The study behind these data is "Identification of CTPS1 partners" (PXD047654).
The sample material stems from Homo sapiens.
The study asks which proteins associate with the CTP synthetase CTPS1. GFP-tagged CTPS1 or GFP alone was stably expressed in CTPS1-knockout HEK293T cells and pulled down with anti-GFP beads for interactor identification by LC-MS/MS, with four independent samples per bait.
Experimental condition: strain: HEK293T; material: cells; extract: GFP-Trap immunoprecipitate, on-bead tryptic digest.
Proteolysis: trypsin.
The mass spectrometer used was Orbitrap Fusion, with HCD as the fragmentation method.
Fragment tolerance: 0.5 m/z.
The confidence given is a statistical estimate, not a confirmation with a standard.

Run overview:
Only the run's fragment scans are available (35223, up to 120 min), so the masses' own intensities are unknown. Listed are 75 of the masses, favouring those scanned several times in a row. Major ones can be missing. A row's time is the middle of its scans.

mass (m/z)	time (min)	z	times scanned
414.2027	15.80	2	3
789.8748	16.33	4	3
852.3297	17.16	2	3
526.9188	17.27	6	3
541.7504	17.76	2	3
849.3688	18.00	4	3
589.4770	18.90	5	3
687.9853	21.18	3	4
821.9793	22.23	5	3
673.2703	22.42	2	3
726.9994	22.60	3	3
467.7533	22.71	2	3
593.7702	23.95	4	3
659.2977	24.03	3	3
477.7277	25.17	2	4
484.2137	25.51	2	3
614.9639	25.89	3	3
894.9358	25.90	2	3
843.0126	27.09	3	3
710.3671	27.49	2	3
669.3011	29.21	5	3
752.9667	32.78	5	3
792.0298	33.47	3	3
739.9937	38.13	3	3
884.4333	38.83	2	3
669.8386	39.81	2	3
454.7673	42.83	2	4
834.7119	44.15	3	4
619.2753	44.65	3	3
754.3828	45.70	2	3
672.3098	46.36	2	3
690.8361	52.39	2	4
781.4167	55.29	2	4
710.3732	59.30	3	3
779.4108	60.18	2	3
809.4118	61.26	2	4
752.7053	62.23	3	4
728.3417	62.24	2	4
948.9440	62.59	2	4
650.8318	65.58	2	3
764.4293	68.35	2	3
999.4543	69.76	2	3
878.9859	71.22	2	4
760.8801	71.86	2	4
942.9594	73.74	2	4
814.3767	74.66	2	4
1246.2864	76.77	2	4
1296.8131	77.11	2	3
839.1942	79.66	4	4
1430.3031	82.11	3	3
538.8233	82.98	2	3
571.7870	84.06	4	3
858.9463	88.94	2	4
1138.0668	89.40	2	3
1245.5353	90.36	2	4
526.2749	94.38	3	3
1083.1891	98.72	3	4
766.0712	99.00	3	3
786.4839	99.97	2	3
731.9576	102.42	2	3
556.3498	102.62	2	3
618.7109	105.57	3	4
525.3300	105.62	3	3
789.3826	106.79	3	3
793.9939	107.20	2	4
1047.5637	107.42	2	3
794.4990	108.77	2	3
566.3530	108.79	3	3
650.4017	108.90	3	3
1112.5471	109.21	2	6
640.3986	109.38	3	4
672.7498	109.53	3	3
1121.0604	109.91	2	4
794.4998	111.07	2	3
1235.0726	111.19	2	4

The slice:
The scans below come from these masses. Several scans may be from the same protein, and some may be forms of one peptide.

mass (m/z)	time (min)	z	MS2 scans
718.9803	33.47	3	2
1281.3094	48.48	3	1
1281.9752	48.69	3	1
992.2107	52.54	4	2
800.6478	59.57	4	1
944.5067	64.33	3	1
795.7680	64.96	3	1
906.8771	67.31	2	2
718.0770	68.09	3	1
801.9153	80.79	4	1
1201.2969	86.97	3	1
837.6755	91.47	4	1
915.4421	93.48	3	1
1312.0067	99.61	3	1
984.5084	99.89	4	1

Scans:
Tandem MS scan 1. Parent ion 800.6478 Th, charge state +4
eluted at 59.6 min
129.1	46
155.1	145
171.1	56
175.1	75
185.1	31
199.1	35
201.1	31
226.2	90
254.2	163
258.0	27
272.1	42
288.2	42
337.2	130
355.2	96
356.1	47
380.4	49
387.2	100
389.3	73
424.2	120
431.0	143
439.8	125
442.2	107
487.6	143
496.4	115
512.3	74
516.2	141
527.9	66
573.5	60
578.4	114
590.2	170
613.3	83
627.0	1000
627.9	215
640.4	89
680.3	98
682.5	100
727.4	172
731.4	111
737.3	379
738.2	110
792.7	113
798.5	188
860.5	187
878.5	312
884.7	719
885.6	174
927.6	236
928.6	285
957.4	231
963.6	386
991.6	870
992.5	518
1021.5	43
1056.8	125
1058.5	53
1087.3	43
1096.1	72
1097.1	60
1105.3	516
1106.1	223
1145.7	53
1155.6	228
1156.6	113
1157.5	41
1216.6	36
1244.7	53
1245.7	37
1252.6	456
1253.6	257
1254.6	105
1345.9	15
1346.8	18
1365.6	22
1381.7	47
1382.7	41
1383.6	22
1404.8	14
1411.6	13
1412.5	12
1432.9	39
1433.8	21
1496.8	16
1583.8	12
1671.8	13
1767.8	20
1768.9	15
Potential peptides:
  TPPRDLPTIPGVTSPSSDEPPMEASQSHLR: confident, 99%
Ions assigned: a2 = 171.1, y1 = 175.1, b2 = 199.1, y2 = 288.2, b7(2+) = 389.3, b8(2+) = 439.8, b9(2+) = 496.4, y4 = 512.3, b11(2+) = 573.5, y10(2+) = 578.4, y16(3+) = 590.2, y11(2+) = 627.0, y5 = 640.4, b6 = 680.3, y6 = 727.4, y21(3+) = 737.3, y14(2+) = 792.7, y7 = 798.5, b8-H2O = 860.5, b8 = 878.5, y16(2+) = 884.7, y8 = 927.6, a9 = 963.6, b9 = 991.6, b9 isotope = 992.5, y20(2+) = 1056.8, y9 = 1058.5, y21-H2O(2+) = 1096.1, y21(2+) = 1105.3, b11 = 1145.7, y10 = 1155.6, y10 isotope = 1156.6, a12 = 1216.6, b12 = 1244.7, b12 isotope = 1245.7, y11 = 1252.6, y11 isotope = 1253.6, b13 = 1345.9, y12 = 1381.7, y12 isotope = 1382.7, b14 = 1432.9, b14 isotope = 1433.8, y13 = 1496.8, y14 = 1583.8, y16 = 1767.8, y16 isotope = 1768.9

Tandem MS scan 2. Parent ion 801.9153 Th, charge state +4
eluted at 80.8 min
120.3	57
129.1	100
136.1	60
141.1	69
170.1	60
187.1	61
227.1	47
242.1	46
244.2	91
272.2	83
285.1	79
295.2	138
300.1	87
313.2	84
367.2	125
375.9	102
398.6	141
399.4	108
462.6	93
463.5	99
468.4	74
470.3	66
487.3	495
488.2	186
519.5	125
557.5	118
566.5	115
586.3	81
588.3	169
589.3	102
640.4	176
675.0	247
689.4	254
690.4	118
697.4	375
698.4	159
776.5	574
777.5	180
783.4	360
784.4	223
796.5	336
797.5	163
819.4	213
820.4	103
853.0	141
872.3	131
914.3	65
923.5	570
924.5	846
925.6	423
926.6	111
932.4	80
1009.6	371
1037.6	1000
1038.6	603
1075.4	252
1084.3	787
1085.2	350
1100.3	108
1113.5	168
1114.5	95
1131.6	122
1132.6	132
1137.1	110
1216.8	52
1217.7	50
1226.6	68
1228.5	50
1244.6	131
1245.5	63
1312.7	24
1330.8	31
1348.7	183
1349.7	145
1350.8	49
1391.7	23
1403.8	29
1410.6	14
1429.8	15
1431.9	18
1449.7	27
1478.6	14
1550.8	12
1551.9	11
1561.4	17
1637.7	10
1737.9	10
Potential peptides:
  RVVLGDGVQLPPGDYSTTPGGTLFSTTPGGTR via the M+1 peak: confident, 98%
Ions assigned: a1 = 129.1, imm Y = 136.1, y5(2+) = 244.2, b8(2+) = 398.6, b9(2+) or y9(2+) = 462.6, b4 = 468.4, y5-NH3 = 470.3, y5 = 487.3, y5 isotope = 488.2, b10(2+) = 519.5, y6 = 588.3, b6 = 640.4, y14(2+) = 675.0, y7 = 689.4, y7 isotope = 690.4, b7 = 697.4, b7 isotope = 698.4, y8 = 776.5, y8 isotope = 777.5, b8 = 796.5, y17(2+) = 819.4, y9 = 923.5, b9 = 924.5, b9 isotope = 925.6, a10 = 1009.6, b10 = 1037.6, b10 isotope = 1038.6, y22(2+) = 1084.3, y23-H2O(2+) = 1131.6, y14-H2O = 1330.8, y14 = 1348.7, y14 isotope = 1349.7, b14 = 1403.8, y15 = 1449.7, y16 = 1550.8, y16 isotope = 1551.9, b17-NH3 = 1737.9

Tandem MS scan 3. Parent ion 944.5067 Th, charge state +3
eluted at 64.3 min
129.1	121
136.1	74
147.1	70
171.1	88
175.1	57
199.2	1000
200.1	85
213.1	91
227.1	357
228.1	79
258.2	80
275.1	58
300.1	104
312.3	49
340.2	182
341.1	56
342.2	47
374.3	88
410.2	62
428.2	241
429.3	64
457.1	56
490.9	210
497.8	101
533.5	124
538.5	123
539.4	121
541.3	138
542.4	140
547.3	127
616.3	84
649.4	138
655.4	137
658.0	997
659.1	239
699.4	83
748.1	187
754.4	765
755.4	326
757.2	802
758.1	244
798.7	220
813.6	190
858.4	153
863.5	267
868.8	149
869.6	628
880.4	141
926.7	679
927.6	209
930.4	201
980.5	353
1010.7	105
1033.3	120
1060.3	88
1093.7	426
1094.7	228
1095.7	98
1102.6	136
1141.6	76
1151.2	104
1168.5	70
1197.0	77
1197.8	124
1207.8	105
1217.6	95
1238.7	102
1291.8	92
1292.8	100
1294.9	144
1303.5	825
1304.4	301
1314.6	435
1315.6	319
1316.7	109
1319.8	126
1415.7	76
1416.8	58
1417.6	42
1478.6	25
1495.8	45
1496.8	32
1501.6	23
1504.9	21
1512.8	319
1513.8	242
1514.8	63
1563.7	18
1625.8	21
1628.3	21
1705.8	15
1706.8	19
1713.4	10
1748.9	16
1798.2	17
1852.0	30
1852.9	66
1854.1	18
Potential peptides:
  IIPDSKINVPELPTPDEDNKLEVQK: confident, 99%
Ions assigned: y1-H2O = 129.1, y1 = 147.1, a2 = 199.2, b2 = 227.1, y2-NH3 = 258.2, y2 = 275.1, y3 = 374.3, b9(2+) = 490.9, y5 = 616.3, y11(2+) = 658.0, y12-H2O(2+) = 699.4, y13-H2O(2+) = 748.1, y13(2+) = 757.2, y21(3+) = 798.7, y14(2+) = 813.6, y7 = 858.4, y16(2+) = 926.7, b17(2+) = 930.4, b9 = 980.5, y18(2+) = 1033.3, y9 = 1102.6, y21(2+) = 1197.0, y10 = 1217.6, y23(2+) = 1303.5, y11 = 1314.6, y11 isotope = 1315.6, b12 = 1319.8, y12 = 1415.7, y13-NH3 = 1495.8, y13-NH3 isotope = 1496.8, y13 = 1512.8, y13 isotope = 1513.8, y14 = 1625.8, y16 = 1852.0

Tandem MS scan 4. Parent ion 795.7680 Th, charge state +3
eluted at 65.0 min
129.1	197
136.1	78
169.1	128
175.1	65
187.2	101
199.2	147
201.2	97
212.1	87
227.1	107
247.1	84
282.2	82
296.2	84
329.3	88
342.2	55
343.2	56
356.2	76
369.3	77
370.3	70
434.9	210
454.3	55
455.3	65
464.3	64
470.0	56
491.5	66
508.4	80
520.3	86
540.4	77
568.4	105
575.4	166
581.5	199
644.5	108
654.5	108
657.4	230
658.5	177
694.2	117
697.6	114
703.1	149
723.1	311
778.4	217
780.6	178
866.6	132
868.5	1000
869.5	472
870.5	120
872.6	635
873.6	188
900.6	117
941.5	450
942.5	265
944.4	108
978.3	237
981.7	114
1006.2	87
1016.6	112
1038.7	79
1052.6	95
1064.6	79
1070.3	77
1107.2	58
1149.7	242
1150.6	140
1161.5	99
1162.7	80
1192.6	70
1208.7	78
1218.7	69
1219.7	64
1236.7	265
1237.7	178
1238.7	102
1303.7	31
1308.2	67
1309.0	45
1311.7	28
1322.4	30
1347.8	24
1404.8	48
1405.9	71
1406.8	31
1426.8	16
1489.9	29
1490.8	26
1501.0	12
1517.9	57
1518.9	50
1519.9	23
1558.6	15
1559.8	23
Potential peptides:
  TLQLRAEEPPTPALPNPGQLSR: confident, 99%
Ions assigned: y1 = 175.1, a2 = 187.2, y6(2+) = 329.3, b6(2+) = 342.2, b3 = 343.2, y8(2+) = 434.9, y9(2+) = 491.5, b10(2+) = 568.4, y11(2+) = 575.4, y6 = 657.4, b13(2+) = 703.1, y14(2+) = 723.1, y15-H2O(2+) = 778.4, y8 = 868.5, y8 isotope = 869.5, b8 = 941.5, b8 isotope = 942.5, y9 = 981.7, b19(2+) = 1006.2, b9 = 1038.7, y10 = 1052.6, y11 = 1149.7, y11 isotope = 1150.6, b11-H2O = 1218.7, b11 = 1236.7, b11 isotope = 1237.7, y13 = 1347.8, b13 = 1404.8, y14-H2O = 1426.8, b14 = 1517.9, b14 isotope = 1518.9

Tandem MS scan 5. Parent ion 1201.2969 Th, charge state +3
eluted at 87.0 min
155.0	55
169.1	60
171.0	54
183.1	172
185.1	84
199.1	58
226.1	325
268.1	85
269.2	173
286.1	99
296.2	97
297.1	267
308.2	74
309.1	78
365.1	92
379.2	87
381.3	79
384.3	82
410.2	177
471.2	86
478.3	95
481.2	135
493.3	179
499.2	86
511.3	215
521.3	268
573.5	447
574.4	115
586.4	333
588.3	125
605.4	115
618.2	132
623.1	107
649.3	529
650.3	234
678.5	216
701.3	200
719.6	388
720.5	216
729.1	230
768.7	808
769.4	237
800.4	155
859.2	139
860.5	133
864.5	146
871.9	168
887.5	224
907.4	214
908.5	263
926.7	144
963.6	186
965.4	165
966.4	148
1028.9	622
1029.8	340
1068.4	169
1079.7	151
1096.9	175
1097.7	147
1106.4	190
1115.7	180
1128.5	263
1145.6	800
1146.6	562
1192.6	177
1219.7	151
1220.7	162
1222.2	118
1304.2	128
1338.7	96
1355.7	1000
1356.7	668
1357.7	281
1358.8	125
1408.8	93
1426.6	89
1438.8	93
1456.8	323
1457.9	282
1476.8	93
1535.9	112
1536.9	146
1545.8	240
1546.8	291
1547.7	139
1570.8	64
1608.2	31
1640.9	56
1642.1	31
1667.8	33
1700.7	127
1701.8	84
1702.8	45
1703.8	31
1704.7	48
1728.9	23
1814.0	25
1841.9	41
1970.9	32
Potential peptides:
  LGSDFGSSRPAASLAQPPTPQPPPVNGILVPNGFSK via the M+1 peak: unlikely, 15%
  LGSDFGSSRPAASLAQ[+0.9840]PPTPQPPPVNGILVPNGFSK: unlikely, 15%
  LGSDFGSSRPAASLAQPPTPQ[+0.9840]PPPVNGILVPNGFSK: unlikely, 5%
Ions assigned for the leading candidate: b2 = 171.0, y3 = 381.3, y11(2+) or b12(2+) = 573.5, y12(2+) = 623.1, y6 = 649.3, y6 isotope = 650.3, y15(2+) = 768.7, b9 = 907.4, y20(2+) = 1028.9, y11 = 1145.6, y14 = 1438.8, b30(2+) = 1476.8, y15 = 1535.9, b16 = 1545.8

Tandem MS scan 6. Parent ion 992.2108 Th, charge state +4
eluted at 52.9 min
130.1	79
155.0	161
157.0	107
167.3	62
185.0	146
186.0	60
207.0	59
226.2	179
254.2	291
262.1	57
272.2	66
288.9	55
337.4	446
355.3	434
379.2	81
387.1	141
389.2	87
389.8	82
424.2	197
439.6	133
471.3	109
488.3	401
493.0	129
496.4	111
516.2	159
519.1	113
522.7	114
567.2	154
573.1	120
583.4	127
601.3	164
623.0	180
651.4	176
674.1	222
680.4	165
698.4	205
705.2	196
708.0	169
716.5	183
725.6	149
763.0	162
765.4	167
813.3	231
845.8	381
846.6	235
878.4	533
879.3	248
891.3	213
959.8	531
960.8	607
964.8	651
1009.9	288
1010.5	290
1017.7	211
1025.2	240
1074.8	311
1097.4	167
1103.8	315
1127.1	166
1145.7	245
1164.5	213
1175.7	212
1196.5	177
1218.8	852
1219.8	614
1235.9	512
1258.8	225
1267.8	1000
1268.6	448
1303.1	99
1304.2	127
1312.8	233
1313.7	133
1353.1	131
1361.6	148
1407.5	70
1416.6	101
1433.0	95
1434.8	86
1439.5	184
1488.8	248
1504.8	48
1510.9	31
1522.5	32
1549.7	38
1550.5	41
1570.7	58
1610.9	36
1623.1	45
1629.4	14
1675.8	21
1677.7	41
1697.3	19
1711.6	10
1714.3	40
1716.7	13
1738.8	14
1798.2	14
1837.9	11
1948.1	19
Compared with scan 1, this peptide measures about 766.25 Da heavier. Shared peaks include that scan's b6, b7(2+), b8, b9(2+), b11 and b14. Shifted by that mass, divided by the ion's charge: that scan's y16(2+) to 1267.8 (y22(2+) here), y16(3+) to 845.8 (y22(3+) here).
Potential peptides:
  TPPRDLPTIPGVTSPSSDEPPM[+15.9949]EASQSHLRNS[+79.9663]PEDK: possible, 55%
  TPPRDLPTIPGVTSPSSDEPPM[+15.9949]EASQS[+79.9663]HLRNSPEDK: unlikely, 25%
  TPPRDLPTIPGVTSPSSDEPPM[+15.9949]EAS[+79.9663]QSHLRNSPEDK: unlikely, 10%
The fragments leave the site open.
Ions assigned for the leading candidate: y1-NH3 = 130.1, y2 = 262.1, b7(2+) = 389.2, y4 = 488.3, b9(2+) = 496.4, b5 = 567.2, b12(2+) = 623.0, b6 = 680.4, b15(2+) = 765.4, y21(3+) = 813.3, y22(3+) = 845.8, b8 = 878.4, b8 isotope = 879.3, y18(2+) = 1074.8, b11 = 1145.7, y9 or y20(2+) = 1175.7, y22-H3PO4(2+) or y21(2+) = 1218.8, b34(3+) = 1235.9, y22-H2O(2+) = 1258.8, y22(2+) = 1267.8, y24-H3PO4(2+) = 1312.8, y24(2+) = 1361.6, b14 = 1433.0, y27-H3PO4(2+) or y26(2+) = 1439.5, y14 = 1677.7, b19 = 1948.1

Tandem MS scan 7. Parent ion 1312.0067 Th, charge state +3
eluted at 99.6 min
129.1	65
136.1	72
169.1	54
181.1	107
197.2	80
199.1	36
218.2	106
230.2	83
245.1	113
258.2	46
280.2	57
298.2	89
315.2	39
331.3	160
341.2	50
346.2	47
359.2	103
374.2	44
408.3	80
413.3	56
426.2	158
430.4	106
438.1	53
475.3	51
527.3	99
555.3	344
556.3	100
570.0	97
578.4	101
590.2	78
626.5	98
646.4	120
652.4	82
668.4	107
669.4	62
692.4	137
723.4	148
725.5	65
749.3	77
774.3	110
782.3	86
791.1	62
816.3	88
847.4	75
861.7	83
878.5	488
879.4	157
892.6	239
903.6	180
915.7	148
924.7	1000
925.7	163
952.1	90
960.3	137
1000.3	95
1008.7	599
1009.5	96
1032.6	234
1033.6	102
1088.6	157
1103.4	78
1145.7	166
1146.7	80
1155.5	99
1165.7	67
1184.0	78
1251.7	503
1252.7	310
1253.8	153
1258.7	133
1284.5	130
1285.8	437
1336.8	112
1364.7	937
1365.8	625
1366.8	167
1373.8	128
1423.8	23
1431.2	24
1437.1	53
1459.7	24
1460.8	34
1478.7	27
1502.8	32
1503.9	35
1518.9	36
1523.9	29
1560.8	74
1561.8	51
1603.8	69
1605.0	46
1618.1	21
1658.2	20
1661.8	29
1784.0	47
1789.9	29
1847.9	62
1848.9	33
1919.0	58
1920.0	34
Potential peptides:
  LTLLHNGEPLYIPVTQEPAPM[+15.9949]TEDLLEEQSEVLAK: confident, 99%
Ions assigned: y1-H2O = 129.1, imm Y = 136.1, b2-H2O = 197.2, y2 = 218.2, y5(2+) = 280.2, y3 = 331.3, y4 = 430.4, b5 = 578.4, b11(2+) = 626.5, y6 = 646.4, b6 = 692.4, y7 = 774.3, b8 = 878.5, b8 isotope = 879.4, y8 = 903.6, y16(2+) = 924.7, b17(2+) or y17(2+) = 960.3, y18(2+) or b18(2+) = 1008.7, y9 = 1032.6, y9 isotope = 1033.6, b10 = 1088.6, y10 = 1145.7, y10 isotope = 1146.7, b11 = 1251.7, b11 isotope = 1252.7, y11 = 1258.7, y23(2+) = 1285.8, a12 = 1336.8, b12 = 1364.7, b12 isotope = 1365.8, y12 = 1373.8, y25(2+) = 1423.8, y13 = 1502.8, y13 isotope = 1503.9, b14 = 1560.8, b14 isotope = 1561.8, y14 = 1603.8, b16 = 1789.9, y16 = 1847.9, y16 isotope = 1848.9

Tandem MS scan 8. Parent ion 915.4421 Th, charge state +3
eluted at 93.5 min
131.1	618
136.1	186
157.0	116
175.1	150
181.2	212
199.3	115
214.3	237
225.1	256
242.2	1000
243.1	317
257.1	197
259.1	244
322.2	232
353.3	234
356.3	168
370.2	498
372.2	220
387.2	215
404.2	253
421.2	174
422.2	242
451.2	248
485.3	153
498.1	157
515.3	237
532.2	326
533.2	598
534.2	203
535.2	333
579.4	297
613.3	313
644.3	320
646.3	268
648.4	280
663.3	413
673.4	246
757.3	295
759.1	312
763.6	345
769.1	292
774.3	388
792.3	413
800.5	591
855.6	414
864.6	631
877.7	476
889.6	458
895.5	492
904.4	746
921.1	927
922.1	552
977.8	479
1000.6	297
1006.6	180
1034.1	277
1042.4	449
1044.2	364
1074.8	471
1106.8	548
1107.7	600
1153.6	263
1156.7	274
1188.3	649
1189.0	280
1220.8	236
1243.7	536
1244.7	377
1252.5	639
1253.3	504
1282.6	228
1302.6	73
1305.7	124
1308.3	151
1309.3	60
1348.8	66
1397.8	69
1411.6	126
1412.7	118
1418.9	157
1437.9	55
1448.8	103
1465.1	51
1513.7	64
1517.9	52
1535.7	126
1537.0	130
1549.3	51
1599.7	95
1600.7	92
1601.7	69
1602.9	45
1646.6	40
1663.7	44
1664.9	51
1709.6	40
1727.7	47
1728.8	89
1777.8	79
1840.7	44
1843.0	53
Potential peptides:
  LQQYEEIIQSTEEFENALKEM[+15.9949]R: confident, 99%
Ions assigned: imm Y = 136.1, y1-H2O = 157.0, y1 = 175.1, b2-NH3 = 225.1, b2 = 242.2, y2 = 322.2, b3 = 370.2, y3 = 451.2, b4-H2O = 515.3, b4 = 533.2, b4 isotope = 534.2, y4 = 579.4, b5-H2O = 644.3, y12(2+) = 757.3, b6-NH3 = 774.3, y19(3+) = 792.3, y13(2+) = 800.5, y14(2+) = 864.6, y21(3+) = 877.7, b7 = 904.4, y15(2+) = 921.1, y16(2+) = 977.8, y8 = 1006.6, y17(2+) = 1042.4, y18(2+) = 1106.8, y9 = 1153.6, y19(2+) = 1188.3, y20(2+) = 1252.5, y10 = 1282.6, y11 = 1411.6, y11 isotope = 1412.7, y13 = 1599.7, y13 isotope = 1600.7, y14 = 1727.7

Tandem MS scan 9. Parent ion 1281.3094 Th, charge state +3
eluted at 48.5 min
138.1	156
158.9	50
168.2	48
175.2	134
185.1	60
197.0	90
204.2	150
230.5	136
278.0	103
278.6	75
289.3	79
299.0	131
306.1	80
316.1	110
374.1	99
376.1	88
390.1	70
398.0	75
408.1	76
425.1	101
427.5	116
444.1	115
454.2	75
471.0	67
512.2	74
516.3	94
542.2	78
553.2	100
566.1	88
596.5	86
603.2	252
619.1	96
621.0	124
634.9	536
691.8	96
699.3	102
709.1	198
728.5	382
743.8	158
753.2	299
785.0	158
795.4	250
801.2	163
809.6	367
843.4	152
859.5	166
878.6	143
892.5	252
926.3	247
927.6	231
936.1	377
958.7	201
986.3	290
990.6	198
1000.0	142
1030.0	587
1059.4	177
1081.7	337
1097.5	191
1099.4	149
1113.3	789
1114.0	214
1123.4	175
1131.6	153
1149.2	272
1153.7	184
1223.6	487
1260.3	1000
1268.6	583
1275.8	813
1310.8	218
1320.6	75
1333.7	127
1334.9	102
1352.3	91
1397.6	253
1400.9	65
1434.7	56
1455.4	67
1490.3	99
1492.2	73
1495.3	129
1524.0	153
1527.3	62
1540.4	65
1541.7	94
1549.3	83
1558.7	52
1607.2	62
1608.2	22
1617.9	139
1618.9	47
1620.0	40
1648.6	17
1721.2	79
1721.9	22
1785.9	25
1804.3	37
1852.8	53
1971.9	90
Potential peptides:
  NSPVTKTPPRDLPTIPGVTSPSSDEPPM[+15.9949]EASQSHLR: probable, 90%
Ions assigned: y1 = 175.2, b2-NH3 = 185.1, b3 = 299.0, b4 = 398.0, y3 = 425.1, y4 = 512.2, y11(2+) = 634.9, y12(2+) = 699.3, b7 = 728.5, b14(2+) = 753.2, b15(2+) = 809.6, y16(2+) = 892.5, b18(2+) = 936.1, y18(2+) or b19(2+) = 986.3, b20(2+) = 1030.0, y21(2+) = 1113.3, y32(3+) = 1149.2, b24(2+) or b35(3+) = 1223.6, y11 = 1268.6, precursor-H2O(3+) = 1275.8, y12 = 1397.6, b30(2+) = 1558.7, b15 = 1617.9, b15 isotope = 1618.9, y17-H2O = 1852.8, y18 = 1971.9

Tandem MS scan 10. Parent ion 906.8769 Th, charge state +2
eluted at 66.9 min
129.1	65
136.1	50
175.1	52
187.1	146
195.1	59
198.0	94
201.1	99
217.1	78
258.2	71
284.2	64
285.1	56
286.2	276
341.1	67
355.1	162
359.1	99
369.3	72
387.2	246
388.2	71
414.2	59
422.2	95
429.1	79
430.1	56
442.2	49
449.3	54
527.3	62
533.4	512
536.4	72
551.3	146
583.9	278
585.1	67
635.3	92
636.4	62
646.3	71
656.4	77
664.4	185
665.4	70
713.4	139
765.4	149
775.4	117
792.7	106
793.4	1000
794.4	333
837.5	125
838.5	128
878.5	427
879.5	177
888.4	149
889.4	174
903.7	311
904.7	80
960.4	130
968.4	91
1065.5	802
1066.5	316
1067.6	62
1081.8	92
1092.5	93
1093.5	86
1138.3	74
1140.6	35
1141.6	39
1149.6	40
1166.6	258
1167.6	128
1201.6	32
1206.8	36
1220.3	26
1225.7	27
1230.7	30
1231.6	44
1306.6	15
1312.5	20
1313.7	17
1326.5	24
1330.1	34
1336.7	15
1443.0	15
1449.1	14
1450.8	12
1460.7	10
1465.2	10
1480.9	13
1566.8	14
Potential peptides: no reliable match

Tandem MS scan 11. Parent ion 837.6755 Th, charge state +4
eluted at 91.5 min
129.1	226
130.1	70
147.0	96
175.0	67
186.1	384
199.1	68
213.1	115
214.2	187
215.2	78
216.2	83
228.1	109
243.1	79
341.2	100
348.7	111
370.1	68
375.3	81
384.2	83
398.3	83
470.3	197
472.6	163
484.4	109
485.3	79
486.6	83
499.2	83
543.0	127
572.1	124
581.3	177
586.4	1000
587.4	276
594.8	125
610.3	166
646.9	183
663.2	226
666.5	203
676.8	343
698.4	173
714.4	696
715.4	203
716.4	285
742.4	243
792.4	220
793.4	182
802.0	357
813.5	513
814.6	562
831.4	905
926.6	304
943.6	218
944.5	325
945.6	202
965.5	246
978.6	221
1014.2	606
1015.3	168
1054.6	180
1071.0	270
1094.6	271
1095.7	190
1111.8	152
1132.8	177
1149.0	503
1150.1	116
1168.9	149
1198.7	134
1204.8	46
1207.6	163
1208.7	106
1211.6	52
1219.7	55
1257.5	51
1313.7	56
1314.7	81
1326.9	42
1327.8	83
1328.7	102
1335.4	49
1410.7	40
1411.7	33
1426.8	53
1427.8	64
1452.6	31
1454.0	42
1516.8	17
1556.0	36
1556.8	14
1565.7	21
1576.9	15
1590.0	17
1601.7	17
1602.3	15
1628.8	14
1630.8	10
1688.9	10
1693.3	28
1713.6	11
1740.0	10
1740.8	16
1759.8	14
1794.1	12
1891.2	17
Potential peptides: unknown

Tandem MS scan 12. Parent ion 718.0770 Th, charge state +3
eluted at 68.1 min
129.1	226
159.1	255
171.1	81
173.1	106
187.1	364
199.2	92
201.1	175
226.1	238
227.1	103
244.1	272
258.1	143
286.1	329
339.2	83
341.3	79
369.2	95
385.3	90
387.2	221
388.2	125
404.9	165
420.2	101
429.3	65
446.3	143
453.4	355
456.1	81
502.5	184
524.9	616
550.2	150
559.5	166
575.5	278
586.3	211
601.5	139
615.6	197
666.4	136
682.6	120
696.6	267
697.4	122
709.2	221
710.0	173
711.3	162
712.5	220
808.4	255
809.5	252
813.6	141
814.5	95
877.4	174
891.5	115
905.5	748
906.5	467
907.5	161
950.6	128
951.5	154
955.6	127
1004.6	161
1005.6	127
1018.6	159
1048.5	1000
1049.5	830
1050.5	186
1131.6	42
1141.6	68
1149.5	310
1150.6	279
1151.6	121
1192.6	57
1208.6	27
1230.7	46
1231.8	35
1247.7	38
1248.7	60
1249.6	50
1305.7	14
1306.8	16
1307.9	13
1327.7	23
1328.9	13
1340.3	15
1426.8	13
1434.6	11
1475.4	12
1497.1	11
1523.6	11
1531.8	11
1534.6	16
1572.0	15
Potential peptides:
  QDPKLPVDKILPPPSPWPK: probable, 90%
Ions assigned: y1-H2O = 129.1, imm W = 159.1, b2-H2O or y2-H2O = 226.1, y2 or b2 = 244.1, b3 = 341.3, y7(2+) = 404.9, y8(2+) = 453.4, b9-H2O(2+) = 502.5, b11-H2O(2+) = 615.6, y6 = 711.3, y7 = 808.4, b15(2+) = 813.6, y8 = 905.5, y8 isotope = 906.5, y9 = 1018.6, y10 = 1131.6, b11-NH3 = 1230.7, b11-NH3 isotope = 1231.8, b11 = 1247.7, b12-NH3 = 1327.7, b12-NH3 isotope = 1328.9

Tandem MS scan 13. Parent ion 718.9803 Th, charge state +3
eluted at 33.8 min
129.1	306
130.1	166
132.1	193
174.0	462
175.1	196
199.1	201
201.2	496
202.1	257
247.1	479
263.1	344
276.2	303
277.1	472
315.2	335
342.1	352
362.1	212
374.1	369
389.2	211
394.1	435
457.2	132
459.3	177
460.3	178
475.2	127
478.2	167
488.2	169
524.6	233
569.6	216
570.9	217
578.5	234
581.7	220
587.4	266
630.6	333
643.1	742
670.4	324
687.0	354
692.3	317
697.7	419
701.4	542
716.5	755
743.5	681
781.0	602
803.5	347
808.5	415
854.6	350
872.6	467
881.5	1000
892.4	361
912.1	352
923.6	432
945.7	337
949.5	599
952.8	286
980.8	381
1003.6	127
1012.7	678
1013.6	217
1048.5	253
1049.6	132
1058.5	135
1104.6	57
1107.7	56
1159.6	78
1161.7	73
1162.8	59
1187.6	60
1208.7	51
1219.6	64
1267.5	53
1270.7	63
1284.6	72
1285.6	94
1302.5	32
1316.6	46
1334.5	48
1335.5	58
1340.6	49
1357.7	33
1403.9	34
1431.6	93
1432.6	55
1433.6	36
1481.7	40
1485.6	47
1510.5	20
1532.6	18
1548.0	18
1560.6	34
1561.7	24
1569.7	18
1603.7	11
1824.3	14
Potential peptides:
  NSPEDKRAGGEESQFEM[+15.9949]DI: confident, 99%
Ions assigned: y1 = 132.1, a2 = 174.0, y2 = 247.1, y3 = 394.1, b9(2+) = 478.2, y5 = 670.4, b14(2+) = 743.5, b16-H2O(2+) = 872.6, b16(2+) = 881.5, b18-H2O(2+) = 1003.6, b18(2+) = 1012.7, b12 = 1270.7, b13-NH3 = 1340.6, b13 = 1357.7, b14 = 1485.6

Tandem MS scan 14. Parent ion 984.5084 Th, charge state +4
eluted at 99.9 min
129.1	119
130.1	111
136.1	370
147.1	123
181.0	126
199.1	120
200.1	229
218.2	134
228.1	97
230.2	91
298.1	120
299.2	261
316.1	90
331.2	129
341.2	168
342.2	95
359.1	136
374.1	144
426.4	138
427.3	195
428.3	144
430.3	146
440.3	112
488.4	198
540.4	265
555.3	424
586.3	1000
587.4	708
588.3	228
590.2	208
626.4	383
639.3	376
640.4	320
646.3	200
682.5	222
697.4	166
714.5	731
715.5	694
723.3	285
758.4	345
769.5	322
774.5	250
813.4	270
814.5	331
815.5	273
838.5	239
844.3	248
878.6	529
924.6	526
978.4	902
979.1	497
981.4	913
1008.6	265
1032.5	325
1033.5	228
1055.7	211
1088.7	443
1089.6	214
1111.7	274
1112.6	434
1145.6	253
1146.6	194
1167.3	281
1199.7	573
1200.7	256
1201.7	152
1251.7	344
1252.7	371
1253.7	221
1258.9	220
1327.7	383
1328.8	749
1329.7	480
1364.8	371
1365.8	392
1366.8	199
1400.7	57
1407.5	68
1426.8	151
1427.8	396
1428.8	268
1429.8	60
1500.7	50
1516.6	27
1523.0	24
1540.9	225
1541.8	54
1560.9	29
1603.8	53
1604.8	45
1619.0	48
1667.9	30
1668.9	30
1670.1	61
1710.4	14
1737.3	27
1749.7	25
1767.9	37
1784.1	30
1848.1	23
Potential peptides:
  LTLLHNGEPLYIPVTQEPAPM[+15.9949]TEDLLEEQSEVLAK via the M+1 peak: confident, 98%
Ions assigned: y1-H2O = 129.1, imm Y = 136.1, y1 = 147.1, y2-H2O = 200.1, y2 = 218.2, y3 = 331.2, y4 = 430.3, b9(2+) = 488.4, b11(2+) = 626.4, y6 = 646.3, y7 = 774.5, b8 = 878.6, y16(2+) = 924.6, y18(2+) or b18(2+) = 1008.6, y9 = 1032.5, y9 isotope = 1033.5, b10 = 1088.7, b10 isotope = 1089.6, y10 = 1145.6, y10 isotope = 1146.6, b11 = 1251.7, y11 = 1258.9, b12 = 1364.8, b12 isotope = 1365.8, b27(2+) = 1516.6, b14 = 1560.9, y14 = 1603.8, y14 isotope = 1604.8, y30-H2O(2+) = 1670.1, y16 = 1848.1

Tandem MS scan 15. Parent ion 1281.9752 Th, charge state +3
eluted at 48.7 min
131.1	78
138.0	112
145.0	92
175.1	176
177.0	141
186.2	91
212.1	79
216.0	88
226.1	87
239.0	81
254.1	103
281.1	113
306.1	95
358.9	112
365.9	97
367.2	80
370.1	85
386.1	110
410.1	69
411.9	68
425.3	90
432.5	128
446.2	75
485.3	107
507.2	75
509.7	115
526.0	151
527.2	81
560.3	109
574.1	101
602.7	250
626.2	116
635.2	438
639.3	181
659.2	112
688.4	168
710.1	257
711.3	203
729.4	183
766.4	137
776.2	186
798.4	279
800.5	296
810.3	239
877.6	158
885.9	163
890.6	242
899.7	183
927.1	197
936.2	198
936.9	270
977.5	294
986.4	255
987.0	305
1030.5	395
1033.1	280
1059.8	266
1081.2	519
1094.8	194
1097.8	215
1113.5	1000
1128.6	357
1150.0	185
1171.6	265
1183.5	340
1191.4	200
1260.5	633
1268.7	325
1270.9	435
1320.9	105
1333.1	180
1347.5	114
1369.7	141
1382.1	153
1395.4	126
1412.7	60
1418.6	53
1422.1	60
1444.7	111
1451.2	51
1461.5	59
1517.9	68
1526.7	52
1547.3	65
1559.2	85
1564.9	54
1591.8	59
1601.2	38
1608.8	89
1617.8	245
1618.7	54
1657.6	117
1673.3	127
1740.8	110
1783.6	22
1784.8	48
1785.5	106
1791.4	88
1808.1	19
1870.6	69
Potential peptides:
  N[+0.9840]SPVTKTPPRDLPTIPGVTSPSSDEPPM[+15.9949]EASQSHLR via the M+1 peak: possible, 45%
  NSPVTKTPPRDLPTIPGVTSPSSDEPPM[+15.9949]EASQSHLR via the M+2 peak: unlikely, 30%
The extra dalton could be deamidation or an isotope peak.
Ions assigned for the leading candidate: y1 or a2 = 175.1, y3 = 425.3, y11(2+) = 635.2, y20(3+) = 710.1, b7 = 729.4, y7 = 798.4, y14(2+) = 800.5, b15(2+) or b24-H2O(3+) = 810.3, b18(2+) = 936.9, y18(2+) = 986.4, b20(2+) = 1030.5, y10 = 1171.6, y11 or y24(2+) = 1268.7, b30(2+) = 1559.2, y30(2+) = 1608.8, y16 = 1783.6, y17 = 1870.6

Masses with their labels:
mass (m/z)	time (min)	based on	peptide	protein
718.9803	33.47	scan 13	NSPEDKRAGGEESQFEM[+15.9949]DI	EIF4EBP1
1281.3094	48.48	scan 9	NSPVTKTPPRDLPTIPGVTSPSSDEPPM[+15.9949]EASQSHLR	EIF4EBP1
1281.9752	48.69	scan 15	N[+0.9840]SPVTKTPPRDLPTIPGVTSPSSDEPPM[+15.9949]EASQSHLR via the M+1 peak (only a guess)	EIF4EBP1, if the peptide is right
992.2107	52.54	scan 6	TPPRDLPTIPGVTSPSSDEPPM[+15.9949]EASQSHLRNS[+79.9663]PEDK (site uncertain)	EIF4EBP1
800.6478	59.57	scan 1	TPPRDLPTIPGVTSPSSDEPPMEASQSHLR	EIF4EBP1
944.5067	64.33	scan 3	IIPDSKINVPELPTPDEDNKLEVQK	ZW10
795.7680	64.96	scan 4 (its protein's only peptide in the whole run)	TLQLRAEEPPTPALPNPGQLSR	PLEKHO1 (rests on one peptide)
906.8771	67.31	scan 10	no label	-
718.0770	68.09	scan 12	QDPKLPVDKILPPPSPWPK	GGA2
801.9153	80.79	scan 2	RVVLGDGVQLPPGDYSTTPGGTLFSTTPGGTR via the M+1 peak	EIF4EBP1
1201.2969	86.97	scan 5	LGSDFGSSRPAASLAQPPTPQPPPVNGILVPNGFSK via the M+1 peak (only a guess)	IRF2BP2, if the peptide is right
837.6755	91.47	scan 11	no label	-
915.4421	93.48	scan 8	LQQYEEIIQSTEEFENALKEM[+15.9949]R	ZW10
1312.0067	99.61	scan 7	LTLLHNGEPLYIPVTQEPAPM[+15.9949]TEDLLEEQSEVLAK	RAB3GAP1
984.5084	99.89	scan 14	LTLLHNGEPLYIPVTQEPAPM[+15.9949]TEDLLEEQSEVLAK via the M+1 peak	RAB3GAP1

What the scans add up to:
- Scans 1, 2, 6, 9 and 13: 5 peptides of Eukaryotic translation initiation factor 4E-binding protein 1 (EIF4EBP1, Q13541). These scans cover residues 20-51 and 64-118 of its 118 residues. Scan 15 may belong here too.
- Scans 3 and 8: 2 peptides of Centromere/kinetochore protein zw10 homolog (ZW10, O43264). These scans cover residues 358-379 and 425-449 of its 779 residues.